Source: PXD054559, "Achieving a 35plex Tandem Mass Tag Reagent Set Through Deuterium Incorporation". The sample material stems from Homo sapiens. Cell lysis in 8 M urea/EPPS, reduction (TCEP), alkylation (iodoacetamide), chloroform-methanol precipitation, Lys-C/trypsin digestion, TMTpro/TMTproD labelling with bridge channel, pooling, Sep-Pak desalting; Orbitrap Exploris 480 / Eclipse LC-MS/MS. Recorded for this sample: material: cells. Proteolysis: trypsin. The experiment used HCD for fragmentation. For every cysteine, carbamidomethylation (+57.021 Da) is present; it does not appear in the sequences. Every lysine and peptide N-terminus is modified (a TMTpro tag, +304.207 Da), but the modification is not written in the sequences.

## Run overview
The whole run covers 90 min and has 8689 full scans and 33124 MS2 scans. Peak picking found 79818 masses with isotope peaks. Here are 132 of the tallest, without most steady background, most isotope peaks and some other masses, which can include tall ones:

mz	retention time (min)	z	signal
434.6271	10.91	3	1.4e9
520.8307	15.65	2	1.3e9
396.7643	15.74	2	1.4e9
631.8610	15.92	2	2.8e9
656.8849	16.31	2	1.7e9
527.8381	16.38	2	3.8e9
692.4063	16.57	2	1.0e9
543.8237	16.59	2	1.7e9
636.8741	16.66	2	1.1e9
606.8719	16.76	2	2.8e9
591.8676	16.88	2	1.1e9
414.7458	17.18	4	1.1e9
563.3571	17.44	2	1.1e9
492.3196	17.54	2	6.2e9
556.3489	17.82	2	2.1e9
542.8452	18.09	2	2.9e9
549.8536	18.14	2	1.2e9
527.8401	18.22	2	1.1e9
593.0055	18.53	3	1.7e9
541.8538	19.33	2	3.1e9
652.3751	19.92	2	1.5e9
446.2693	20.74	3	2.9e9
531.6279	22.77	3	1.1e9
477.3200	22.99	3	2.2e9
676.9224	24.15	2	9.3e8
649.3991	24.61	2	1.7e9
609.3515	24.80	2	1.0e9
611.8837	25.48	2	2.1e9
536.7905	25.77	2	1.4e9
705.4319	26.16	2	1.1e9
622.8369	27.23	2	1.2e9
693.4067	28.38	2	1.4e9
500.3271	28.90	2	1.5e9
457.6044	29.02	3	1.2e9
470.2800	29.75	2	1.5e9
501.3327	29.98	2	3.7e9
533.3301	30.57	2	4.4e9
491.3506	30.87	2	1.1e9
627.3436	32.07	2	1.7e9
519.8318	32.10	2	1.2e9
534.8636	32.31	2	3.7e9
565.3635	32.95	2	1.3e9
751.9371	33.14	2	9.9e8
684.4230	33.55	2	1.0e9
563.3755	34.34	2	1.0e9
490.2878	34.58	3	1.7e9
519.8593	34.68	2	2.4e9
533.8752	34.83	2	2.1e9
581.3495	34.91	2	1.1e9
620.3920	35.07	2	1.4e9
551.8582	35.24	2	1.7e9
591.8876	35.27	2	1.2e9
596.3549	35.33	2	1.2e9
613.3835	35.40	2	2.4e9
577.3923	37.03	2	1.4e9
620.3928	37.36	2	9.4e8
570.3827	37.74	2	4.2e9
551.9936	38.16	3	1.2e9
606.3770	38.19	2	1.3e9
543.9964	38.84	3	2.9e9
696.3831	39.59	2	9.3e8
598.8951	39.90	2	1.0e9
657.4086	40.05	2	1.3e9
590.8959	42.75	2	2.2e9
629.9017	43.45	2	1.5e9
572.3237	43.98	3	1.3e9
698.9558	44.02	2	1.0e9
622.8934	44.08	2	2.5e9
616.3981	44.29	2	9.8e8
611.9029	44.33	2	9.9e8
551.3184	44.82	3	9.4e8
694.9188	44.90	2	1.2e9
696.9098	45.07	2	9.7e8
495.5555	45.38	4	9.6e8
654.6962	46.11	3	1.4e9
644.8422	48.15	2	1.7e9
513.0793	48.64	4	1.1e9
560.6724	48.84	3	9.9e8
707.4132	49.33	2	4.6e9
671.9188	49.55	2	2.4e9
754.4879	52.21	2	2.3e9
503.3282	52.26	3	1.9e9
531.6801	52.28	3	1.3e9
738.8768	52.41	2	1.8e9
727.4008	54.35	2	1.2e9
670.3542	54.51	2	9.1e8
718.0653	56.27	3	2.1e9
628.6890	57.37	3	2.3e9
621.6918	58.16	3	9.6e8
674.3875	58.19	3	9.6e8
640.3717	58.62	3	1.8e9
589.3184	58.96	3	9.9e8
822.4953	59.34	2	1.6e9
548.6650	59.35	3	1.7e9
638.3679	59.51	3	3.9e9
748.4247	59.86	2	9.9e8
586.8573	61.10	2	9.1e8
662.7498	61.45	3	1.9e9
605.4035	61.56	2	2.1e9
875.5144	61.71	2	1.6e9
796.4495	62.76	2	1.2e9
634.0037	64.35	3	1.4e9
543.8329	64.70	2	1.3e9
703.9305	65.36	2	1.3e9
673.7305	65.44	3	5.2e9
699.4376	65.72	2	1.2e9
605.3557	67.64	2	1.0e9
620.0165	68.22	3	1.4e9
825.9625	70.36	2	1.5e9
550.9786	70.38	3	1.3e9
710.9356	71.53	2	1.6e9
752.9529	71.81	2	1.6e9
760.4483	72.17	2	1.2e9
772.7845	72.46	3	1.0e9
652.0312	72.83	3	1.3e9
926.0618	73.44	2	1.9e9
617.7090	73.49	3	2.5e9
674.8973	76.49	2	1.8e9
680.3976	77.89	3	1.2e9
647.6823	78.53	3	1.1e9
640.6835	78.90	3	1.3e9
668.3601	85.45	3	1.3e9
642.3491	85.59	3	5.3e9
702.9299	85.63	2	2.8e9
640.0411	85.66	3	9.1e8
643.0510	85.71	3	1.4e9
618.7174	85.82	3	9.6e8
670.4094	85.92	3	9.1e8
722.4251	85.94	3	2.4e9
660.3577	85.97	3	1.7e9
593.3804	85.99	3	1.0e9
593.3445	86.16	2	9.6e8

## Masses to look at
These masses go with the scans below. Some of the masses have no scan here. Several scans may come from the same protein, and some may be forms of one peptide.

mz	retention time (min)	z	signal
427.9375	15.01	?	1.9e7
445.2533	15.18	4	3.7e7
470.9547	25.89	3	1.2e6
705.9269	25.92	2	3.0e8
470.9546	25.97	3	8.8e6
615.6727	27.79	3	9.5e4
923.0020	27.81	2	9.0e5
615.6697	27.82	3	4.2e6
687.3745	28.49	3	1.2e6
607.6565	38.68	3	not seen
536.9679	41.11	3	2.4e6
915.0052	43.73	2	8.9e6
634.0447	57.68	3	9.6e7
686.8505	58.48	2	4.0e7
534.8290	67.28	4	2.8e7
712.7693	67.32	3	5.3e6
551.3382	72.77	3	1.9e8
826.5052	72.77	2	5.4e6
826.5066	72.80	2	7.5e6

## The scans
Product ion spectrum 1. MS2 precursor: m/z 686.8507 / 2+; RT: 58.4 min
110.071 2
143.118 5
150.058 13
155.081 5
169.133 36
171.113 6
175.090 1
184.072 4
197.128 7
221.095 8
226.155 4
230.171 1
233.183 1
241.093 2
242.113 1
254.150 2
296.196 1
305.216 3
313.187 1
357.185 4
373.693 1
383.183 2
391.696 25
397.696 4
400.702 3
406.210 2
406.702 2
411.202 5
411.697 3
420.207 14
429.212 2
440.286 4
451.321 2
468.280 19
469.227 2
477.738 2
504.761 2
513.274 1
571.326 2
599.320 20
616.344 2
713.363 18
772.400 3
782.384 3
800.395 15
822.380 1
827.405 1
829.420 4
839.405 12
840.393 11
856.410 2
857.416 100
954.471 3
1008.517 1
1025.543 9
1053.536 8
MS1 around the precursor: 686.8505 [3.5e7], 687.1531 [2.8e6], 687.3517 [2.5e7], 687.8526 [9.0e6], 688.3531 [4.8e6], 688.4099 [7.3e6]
First choice: YMNSGPVVAM
Chance of being right: 0.99
Protein: Nucleoside diphosphate kinase B (NME2, P22392) (or a close relative)
What each peak is: 143.12 [internal-VA-CO], 150.06 [y1+], 155.08 [internal-GP], 169.13 [internal-PV-CO], 171.11 [internal-VA], 197.13 [internal-PV], 221.10 [y2+], 242.11 [internal-SGP], 254.15 [internal-GPV], 296.20 [internal-PVV], 305.22 [whole tag], 440.29 [a1+], 468.28 [b1+], 571.33 [a2+], 599.32 [b2+], 713.36 [b3+], 772.40 [a4+], 782.38 [b4-H2O+], 800.40 [b4+], 829.42 [a5+], 839.41 [b5-H2O+], 840.39 [b5-NH3+], 857.42 [b5+], 954.47 [b6+], 1025.54 [a7+], 1053.54 [b7+]

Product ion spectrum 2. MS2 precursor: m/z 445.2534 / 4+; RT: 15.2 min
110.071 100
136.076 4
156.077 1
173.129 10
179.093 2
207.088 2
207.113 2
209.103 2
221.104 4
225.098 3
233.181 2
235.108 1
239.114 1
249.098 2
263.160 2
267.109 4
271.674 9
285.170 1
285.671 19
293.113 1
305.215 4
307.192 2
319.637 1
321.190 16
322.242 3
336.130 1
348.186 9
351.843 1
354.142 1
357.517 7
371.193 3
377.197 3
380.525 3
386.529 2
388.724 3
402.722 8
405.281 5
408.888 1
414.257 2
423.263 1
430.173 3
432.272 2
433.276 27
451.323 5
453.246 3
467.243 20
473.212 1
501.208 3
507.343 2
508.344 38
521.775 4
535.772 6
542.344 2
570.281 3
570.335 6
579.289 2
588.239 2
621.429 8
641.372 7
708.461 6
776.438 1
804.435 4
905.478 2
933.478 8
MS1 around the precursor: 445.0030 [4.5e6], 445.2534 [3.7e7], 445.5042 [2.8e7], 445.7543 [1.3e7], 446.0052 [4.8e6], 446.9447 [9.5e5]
First choice: QHAYEHSLGK
Chance of being right: 0.99
Protein: Perilipin-3 (PLIN3, O60664)
What each peak is: 110.07 [imm(H)], 136.08 [imm(Y)], 207.09 [internal-HS-H2O], 207.11 [internal-AY-CO], 209.10 [internal-HA], 225.10 [internal-HS], 235.11 [internal-AY], 239.11 [internal-EH-CO], 249.10 [internal-EH-H2O], 267.11 [internal-EH], 285.67 [b2++], 293.11 [internal-YE], 305.22 [whole tag], 321.19 [b3++], 336.13 [internal-EHS-H2O], 354.14 [internal-EHS], 357.52 [b6+++], 386.53 [b7+++], 402.72 [b4++], 405.28 [a1+], 414.26 [y5-H2O++], 423.26 [y5++], 430.17 [internal-YEH], 433.28 [b1+], 451.32 [y1+], 467.24 [b5++], 501.21 [internal-HAYE], 508.34 [y2+], 535.77 [b6++], 542.34 [a2+], 570.28 [b7-H2O++], 570.34 [b2+], 579.29 [b7++], 621.43 [y3+], 641.37 [b3+], 708.46 [y4+], 776.44 [a4+], 804.44 [b4+], 905.48 [a5+], 933.48 [b5+]

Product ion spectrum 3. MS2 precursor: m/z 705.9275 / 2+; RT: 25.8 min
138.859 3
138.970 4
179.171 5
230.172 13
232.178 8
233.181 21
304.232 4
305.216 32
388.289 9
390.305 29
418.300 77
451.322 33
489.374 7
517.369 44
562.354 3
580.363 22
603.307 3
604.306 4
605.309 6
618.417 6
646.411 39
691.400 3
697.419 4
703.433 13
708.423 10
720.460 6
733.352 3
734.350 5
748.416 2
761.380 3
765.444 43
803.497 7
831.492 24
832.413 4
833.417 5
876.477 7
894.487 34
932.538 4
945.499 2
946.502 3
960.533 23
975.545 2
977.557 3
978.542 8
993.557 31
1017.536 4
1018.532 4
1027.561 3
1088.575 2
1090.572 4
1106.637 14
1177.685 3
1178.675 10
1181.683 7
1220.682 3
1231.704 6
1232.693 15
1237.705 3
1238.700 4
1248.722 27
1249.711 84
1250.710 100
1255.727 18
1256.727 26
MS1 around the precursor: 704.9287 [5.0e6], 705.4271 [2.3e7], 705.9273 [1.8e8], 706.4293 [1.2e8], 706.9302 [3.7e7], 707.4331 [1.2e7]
First choice: LVEGQEK
Chance of being right: 0.99
Protein: Perilipin-3 (PLIN3, O60664)
What each peak is: 305.22 [whole tag], 390.31 [a1+], 418.30 [b1+], 451.32 [y1+], 489.37 [a2+], 517.37 [b2+], 562.35 [y2-H2O+], 580.36 [y2+], 618.42 [a3+], 646.41 [b3+], 691.40 [y3-NH3+], 697.42 [p-NH3++], 703.43 [b4+], 708.42 [y3+], 748.42 [y4-NH3+], 765.44 [y4+], 803.50 [a5+], 831.49 [b5+], 876.48 [y5-H2O+], 894.49 [y5+], 932.54 [a6+], 960.53 [b6+], 975.55 [y6-H2O+], 993.56 [y6+]

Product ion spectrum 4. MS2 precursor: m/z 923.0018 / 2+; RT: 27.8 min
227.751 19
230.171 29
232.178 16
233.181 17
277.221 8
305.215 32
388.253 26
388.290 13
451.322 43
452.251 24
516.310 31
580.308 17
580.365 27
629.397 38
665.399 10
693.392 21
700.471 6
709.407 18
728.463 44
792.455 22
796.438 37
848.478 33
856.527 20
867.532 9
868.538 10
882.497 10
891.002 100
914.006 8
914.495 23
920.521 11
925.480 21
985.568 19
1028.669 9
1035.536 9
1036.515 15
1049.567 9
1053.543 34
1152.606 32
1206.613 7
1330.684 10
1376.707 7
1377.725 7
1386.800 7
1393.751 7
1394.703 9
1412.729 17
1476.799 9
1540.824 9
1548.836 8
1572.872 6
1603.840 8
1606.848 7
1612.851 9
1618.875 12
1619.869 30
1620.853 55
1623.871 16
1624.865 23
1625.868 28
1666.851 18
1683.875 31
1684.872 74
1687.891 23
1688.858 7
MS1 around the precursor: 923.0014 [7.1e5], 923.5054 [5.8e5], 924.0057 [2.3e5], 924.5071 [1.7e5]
First choice: M[Oxidation]QLVQESEEK
Chance of being right: 0.99
Protein: Protein PIGBOS1 (PIGBOS1, A0A0B4J2F0)
What each peak is: 305.22 [whole tag], 451.32 [y1+], 452.25 [b1+], 516.31 [b2-CH4SO+], 580.31 [b2+], 580.37 [y2+], 629.40 [b3-CH4SO+], 665.40 [a3+], 693.39 [b3+], 709.41 [y3+], 728.46 [b4-CH4SO+], 792.46 [b4+], 796.44 [y4+], 856.53 [b5-CH4SO+], 891.00 [p-CH4SO++], 914.01 [p-H2O++], 914.50 [p-NH3++], 920.52 [b5+], 925.48 [y5+], 985.57 [b6-CH4SO+], 1035.54 [y6-H2O+], 1036.52 [y6-NH3+], 1049.57 [b6+], 1053.54 [y6+], 1152.61 [y7+], 1330.68 [b9-CH4SO+], 1393.75 [y9+]

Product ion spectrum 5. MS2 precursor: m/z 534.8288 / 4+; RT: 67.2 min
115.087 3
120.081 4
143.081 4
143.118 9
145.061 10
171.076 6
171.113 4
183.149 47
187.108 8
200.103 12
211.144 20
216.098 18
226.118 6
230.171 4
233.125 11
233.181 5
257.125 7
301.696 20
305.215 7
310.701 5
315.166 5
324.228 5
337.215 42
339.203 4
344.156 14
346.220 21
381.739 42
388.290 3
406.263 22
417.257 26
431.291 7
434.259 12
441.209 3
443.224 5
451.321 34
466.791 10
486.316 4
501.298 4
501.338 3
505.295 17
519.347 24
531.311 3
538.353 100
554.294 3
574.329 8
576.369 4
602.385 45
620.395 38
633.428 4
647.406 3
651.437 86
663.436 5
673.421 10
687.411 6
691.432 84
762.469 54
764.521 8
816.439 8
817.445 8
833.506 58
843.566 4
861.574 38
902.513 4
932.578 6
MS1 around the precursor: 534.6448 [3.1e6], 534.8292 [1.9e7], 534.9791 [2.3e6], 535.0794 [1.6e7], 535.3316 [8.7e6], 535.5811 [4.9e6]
First choice: TLTAAAVSGAQPILSK
Chance of being right: 0.99
Protein: Perilipin-3 (PLIN3, O60664)
What each peak is: 115.09 [internal-AA-CO], 143.08 [internal-AA], 143.12 [internal-AV-CO], 145.06 [internal-SG], 171.11 [internal-AV], 183.15 [internal-PI-CO], 187.11 [internal-VS], 200.10 [internal-AQ], 211.14 [internal-PI], 216.10 [internal-SGA], 226.12 [internal-QP], 257.13 [internal-GAQ], 305.22 [whole tag], 315.17 [internal-TAAA], 324.23 [internal-PIL], 339.20 [internal-QPI], 344.16 [internal-SGAQ], 406.26 [b1+], 431.29 [y5++], 451.32 [y1+], 486.32 [y6-H2O++], 501.34 [b2-H2O+], 519.35 [b2+], 538.35 [y2+], 602.39 [b3-H2O+], 620.40 [b3+], 633.43 [y3-H2O+], 651.44 [y3+], 663.44 [a4+], 673.42 [b4-H2O+], 691.43 [b4+], 762.47 [b5+], 764.52 [y4+], 833.51 [b6+], 843.57 [y5-H2O+], 861.57 [y5+], 932.58 [b7+]

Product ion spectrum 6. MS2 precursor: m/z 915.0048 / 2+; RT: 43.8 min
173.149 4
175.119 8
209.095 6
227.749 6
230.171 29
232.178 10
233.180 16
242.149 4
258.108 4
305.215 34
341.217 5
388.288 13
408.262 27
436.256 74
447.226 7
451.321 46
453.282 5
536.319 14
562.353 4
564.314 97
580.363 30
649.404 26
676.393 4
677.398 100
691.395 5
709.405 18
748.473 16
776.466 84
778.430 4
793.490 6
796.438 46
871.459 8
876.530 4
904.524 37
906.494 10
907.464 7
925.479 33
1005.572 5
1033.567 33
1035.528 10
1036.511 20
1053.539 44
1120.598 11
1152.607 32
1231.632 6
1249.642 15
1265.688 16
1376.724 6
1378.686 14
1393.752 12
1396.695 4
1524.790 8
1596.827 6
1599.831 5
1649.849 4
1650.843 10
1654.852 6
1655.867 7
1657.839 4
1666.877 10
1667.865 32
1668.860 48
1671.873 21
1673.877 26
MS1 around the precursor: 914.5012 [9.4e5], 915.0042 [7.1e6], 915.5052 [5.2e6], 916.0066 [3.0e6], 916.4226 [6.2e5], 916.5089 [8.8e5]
Relative to scan 4, this peptide measures about 15.99 Da lighter. Shared peaks include that scan's y1+, y2+, y3+, y4+, y5+, y6+, y7+ and y9+. Moved by the same mass: scan 4's b1+ to 436.26, b2+ to 564.31, b3+ to 677.40, b4+ to 776.47, b5+ to 904.52.
First choice: MQLVQESEEK
Chance of being right: 0.99
Protein: Protein PIGBOS1 (PIGBOS1, A0A0B4J2F0)
What each peak is: 242.15 [internal-QL], 258.11 [internal-QE], 305.22 [whole tag], 341.22 [internal-QLV], 408.26 [a1+], 436.26 [b1+], 451.32 [y1+], 536.32 [a2+], 562.35 [y2-H2O+], 564.31 [b2+], 580.36 [y2+], 649.40 [a3+], 677.40 [b3+], 691.40 [y3-H2O+], 709.41 [y3+], 748.47 [a4+], 776.47 [b4+], 778.43 [y4-H2O+], 796.44 [y4+], 876.53 [a5+], 904.52 [b5+], 906.49 [p-NH3++], 907.46 [y5-H2O+], 925.48 [y5+], 1005.57 [a6+], 1033.57 [b6+], 1035.53 [y6-H2O+], 1036.51 [y6-NH3+], 1053.54 [y6+], 1120.60 [b7+], 1152.61 [y7+], 1231.63 [b8-H2O+], 1249.64 [b8+], 1265.69 [y8+], 1376.72 [y9-NH3+], 1378.69 [b9+], 1393.75 [y9+]

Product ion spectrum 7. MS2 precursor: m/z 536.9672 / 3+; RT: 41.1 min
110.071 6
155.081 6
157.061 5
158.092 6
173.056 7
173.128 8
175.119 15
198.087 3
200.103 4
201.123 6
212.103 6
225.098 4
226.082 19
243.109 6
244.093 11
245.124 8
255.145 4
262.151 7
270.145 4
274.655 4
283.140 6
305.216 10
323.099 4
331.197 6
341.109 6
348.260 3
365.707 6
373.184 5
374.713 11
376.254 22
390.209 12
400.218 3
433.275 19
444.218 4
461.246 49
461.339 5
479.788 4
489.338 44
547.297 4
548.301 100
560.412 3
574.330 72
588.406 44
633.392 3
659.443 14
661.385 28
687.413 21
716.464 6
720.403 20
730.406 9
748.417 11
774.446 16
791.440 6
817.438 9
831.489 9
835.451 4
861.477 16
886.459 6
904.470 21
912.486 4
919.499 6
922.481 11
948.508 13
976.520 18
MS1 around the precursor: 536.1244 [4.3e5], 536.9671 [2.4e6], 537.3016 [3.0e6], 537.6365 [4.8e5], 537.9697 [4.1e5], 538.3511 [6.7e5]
First choice: QDLSSSILAQSR
Chance of being right: 0.99
Protein: Perilipin-3 (PLIN3, O60664)
What each peak is: 158.09 [y1-NH3+], 173.13 [internal-LS-CO], 175.12 [y1+], 200.10 [internal-AQ], 201.12 [internal-LS], 245.12 [y2-NH3+], 262.15 [y2+], 305.22 [whole tag], 373.18 [y3-NH3+], 390.21 [y3+], 400.22 [internal-LAQS], 433.28 [b1+], 444.22 [y4-NH3+], 461.25 [y4+], 548.30 [b2+], 574.33 [y5+], 633.39 [a3+], 661.39 [b3+], 687.41 [y6+], 730.41 [b4-H2O+], 748.42 [b4+], 774.45 [y7+], 817.44 [b5-H2O+], 835.45 [b5+], 861.48 [y8+], 904.47 [b6-H2O+], 922.48 [b6+], 948.51 [y9+]

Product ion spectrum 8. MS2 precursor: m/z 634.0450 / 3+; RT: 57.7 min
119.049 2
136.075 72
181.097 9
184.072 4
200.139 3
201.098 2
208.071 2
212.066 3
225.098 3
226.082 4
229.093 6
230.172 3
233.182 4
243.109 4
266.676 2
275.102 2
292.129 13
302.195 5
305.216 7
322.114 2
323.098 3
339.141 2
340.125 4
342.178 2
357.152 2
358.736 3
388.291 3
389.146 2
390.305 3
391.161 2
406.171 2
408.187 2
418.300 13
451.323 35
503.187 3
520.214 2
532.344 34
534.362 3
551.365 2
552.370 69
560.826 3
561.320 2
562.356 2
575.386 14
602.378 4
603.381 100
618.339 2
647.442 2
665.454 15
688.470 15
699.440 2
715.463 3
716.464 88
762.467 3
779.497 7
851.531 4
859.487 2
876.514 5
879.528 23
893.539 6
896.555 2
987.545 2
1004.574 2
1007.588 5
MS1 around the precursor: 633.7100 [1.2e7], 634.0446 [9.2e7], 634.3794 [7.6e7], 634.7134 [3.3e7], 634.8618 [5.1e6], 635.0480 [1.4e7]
First choice: LNAIYQNNLTK
Chance of being right: 0.99
Protein: Glutathione reductase, mitochondrial (GSR, P00390)
What each peak is: 136.08 [imm(Y)], 201.10 [internal-NN-CO], 229.09 [internal-NN], 243.11 [internal-QN], 292.13 [internal-YQ], 305.22 [whole tag], 342.18 [internal-NNL], 357.15 [internal-QNN], 390.31 [a1+], 406.17 [internal-YQN], 418.30 [b1+], 451.32 [y1+], 520.21 [internal-YQNN], 532.34 [b2+], 534.36 [y2-H2O+], 552.37 [y2+], 575.39 [a3+], 603.38 [b3+], 647.44 [y3-H2O+], 665.45 [y3+], 688.47 [a4+], 699.44 [b4-NH3+], 716.46 [b4+], 762.47 [y4-NH3+], 779.50 [y4+], 851.53 [a5+], 876.51 [y5-NH3+], 879.53 [b5+], 893.54 [y5+], 1004.57 [y6-NH3+], 1007.59 [b6+]

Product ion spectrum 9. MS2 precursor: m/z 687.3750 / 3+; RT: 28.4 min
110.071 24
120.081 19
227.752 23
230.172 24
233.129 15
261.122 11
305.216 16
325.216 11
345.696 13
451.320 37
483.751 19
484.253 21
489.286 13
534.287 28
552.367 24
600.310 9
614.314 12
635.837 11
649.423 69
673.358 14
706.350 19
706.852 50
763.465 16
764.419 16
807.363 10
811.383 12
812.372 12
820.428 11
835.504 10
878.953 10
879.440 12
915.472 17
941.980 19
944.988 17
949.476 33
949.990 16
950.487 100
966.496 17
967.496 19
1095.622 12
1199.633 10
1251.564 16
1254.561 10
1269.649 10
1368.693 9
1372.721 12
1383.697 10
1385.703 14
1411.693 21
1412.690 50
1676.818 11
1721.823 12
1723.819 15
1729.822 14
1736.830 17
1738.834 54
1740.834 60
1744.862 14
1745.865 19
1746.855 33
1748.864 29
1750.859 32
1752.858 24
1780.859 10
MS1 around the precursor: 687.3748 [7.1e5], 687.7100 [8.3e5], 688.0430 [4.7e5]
First choice: GGN[Deamidated]RFEPYANPTK
Chance of being right: 0.95
Protein: Heterogeneous nuclear ribonucleoprotein M (HNRNPM, P52272)
What each peak is: 120.08 [imm(F)], 305.22 [whole tag], 325.22 [y3++], 345.70 [b4++], 451.32 [y1+], 483.75 [b6++], 484.25 [b6++ isotope], 534.29 [b3+], 552.37 [y2+], 649.42 [y3+], 673.36 [b4-NH3+], 706.35 [b10++], 763.47 [y4+], 820.43 [b5-NH3+], 949.48 [b6-NH3+], 966.50 [b6+], 967.50 [b6+ isotope], 1383.70 [a10+], 1411.69 [b10+]

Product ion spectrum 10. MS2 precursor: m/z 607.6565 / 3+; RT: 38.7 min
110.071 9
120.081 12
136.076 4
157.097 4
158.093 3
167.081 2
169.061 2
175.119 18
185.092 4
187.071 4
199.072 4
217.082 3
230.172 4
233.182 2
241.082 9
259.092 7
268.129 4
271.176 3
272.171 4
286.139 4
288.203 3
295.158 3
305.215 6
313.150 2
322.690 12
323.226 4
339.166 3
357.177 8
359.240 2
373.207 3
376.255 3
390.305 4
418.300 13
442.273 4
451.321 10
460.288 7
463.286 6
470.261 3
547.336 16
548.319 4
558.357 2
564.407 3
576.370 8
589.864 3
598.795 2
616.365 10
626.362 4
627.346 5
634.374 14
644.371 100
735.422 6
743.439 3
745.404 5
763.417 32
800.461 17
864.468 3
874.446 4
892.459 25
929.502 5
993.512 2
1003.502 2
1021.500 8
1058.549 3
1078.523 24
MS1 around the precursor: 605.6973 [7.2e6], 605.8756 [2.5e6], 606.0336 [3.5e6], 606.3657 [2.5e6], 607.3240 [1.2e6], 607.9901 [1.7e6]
First choice: LESEEEGVPSTAIR
Chance of being right: 0.99
Protein: Cyclin-dependent kinase 1 (CDK1, P06493)
What each peak is: 157.10 [internal-GV], 158.09 [y1-NH3+], 167.08 [internal-PS-H2O], 169.06 [internal-EG-H2O], 175.12 [y1+], 185.09 [internal-PS], 187.07 [internal-EG], 199.07 [internal-ES-H2O], 217.08 [internal-ES], 241.08 [internal-EE-H2O], 259.09 [internal-EE], 268.13 [internal-EGV-H2O], 271.18 [y2-NH3+], 286.14 [internal-EGV], 288.20 [y2+], 305.22 [whole tag], 322.69 [y6++], 357.18 [internal-PSTA], 359.24 [y3+], 373.21 [internal-STAI], 390.31 [a1+], 418.30 [b1+], 442.27 [y4-H2O+], 460.29 [y4+], 470.26 [internal-PSTAI], 547.34 [b2+], 616.37 [b3-H2O+], 626.36 [y6-H2O+], 627.35 [y6-NH3+], 634.37 [b3+], 644.37 [y6+], 735.42 [a4+], 743.44 [y7+], 745.40 [b4-H2O+], 763.42 [b4+], 800.46 [y8+], 864.47 [a5+], 874.45 [b5-H2O+], 892.46 [b5+], 929.50 [y9+], 993.51 [a6+], 1021.50 [b6+], 1058.55 [y10+], 1078.52 [b7+]

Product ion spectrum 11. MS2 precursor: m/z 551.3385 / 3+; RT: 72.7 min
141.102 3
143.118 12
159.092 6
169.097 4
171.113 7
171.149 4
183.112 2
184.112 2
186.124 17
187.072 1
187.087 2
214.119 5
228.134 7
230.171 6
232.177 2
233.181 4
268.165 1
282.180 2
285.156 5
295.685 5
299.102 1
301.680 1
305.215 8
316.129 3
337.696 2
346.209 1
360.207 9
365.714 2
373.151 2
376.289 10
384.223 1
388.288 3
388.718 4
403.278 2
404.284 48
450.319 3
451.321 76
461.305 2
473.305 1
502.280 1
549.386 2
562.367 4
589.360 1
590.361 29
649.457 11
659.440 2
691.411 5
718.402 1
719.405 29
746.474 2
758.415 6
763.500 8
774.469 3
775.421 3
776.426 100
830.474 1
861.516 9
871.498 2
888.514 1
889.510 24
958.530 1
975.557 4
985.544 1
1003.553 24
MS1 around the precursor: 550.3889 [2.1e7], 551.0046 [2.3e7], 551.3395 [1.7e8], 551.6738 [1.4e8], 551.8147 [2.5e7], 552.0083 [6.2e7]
First choice: VWEGLNVVK
Chance of being right: 0.99
Protein: Nucleoside diphosphate kinase B (NME2, P22392) (or a close relative)
What each peak is: 143.12 [internal-GL-CO], 159.09 [imm(W)], 171.11 [internal-GL], 186.12 [internal-NV-CO], 187.07 [internal-EG], 214.12 [internal-NV], 228.13 [internal-LN], 285.16 [internal-GLN], 305.22 [whole tag], 316.13 [internal-WE], 373.15 [internal-WEG], 376.29 [a1+], 384.22 [internal-GLNV], 404.28 [b1+], 451.32 [y1+], 562.37 [a2+], 590.36 [b2+], 649.46 [y3+], 691.41 [a3+], 719.41 [b3+], 746.47 [y4-NH3+], 758.42 [b4-H2O+], 763.50 [y4+], 776.43 [b4+], 861.52 [a5+], 871.50 [b5-H2O+], 889.51 [b5+], 975.56 [a6+], 985.54 [b6-H2O+], 1003.55 [b6+]

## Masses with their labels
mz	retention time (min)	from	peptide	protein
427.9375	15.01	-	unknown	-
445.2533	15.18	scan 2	QHAYEHSLGK	PLIN3
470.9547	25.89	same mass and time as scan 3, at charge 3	LVEGQEK	PLIN3
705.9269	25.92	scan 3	LVEGQEK	PLIN3
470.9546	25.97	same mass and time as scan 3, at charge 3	LVEGQEK	PLIN3
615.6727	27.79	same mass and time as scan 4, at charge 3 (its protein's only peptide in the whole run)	M[Oxidation]QLVQESEEK	PIGBOS1 (rests on one peptide)
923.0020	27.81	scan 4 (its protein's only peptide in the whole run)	M[Oxidation]QLVQESEEK	PIGBOS1 (rests on one peptide)
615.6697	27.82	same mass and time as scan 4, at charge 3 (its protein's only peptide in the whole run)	M[Oxidation]QLVQESEEK	PIGBOS1 (rests on one peptide)
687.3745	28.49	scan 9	GGN[Deamidated]RFEPYANPTK	HNRNPM
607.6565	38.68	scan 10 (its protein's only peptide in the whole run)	LESEEEGVPSTAIR	CDK1 (rests on one peptide)
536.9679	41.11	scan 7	QDLSSSILAQSR	PLIN3
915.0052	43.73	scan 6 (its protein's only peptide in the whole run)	MQLVQESEEK	PIGBOS1 (rests on one peptide)
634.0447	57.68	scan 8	LNAIYQNNLTK	GSR
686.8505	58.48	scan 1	YMNSGPVVAM	NME2 (or a close relative)
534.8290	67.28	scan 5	TLTAAAVSGAQPILSK	PLIN3
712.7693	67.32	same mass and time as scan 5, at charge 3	TLTAAAVSGAQPILSK	PLIN3
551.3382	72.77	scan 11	VWEGLNVVK	NME2 (or a close relative)
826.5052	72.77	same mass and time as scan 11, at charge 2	VWEGLNVVK	NME2 (or a close relative)
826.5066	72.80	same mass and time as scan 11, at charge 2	VWEGLNVVK	NME2 (or a close relative)

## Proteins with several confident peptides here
- Scans 1 and 11: 2 peptides of Nucleoside diphosphate kinase B (NME2, P22392). These scans cover residues 67-85 of its 152 residues. Each could also come from a close relative.
- Scans 2, 3, 5 and 7: 4 peptides of Perilipin-3 (PLIN3, O60664). These scans cover residues 69-84, 248-257, 290-296 and 380-391 of its 434 residues.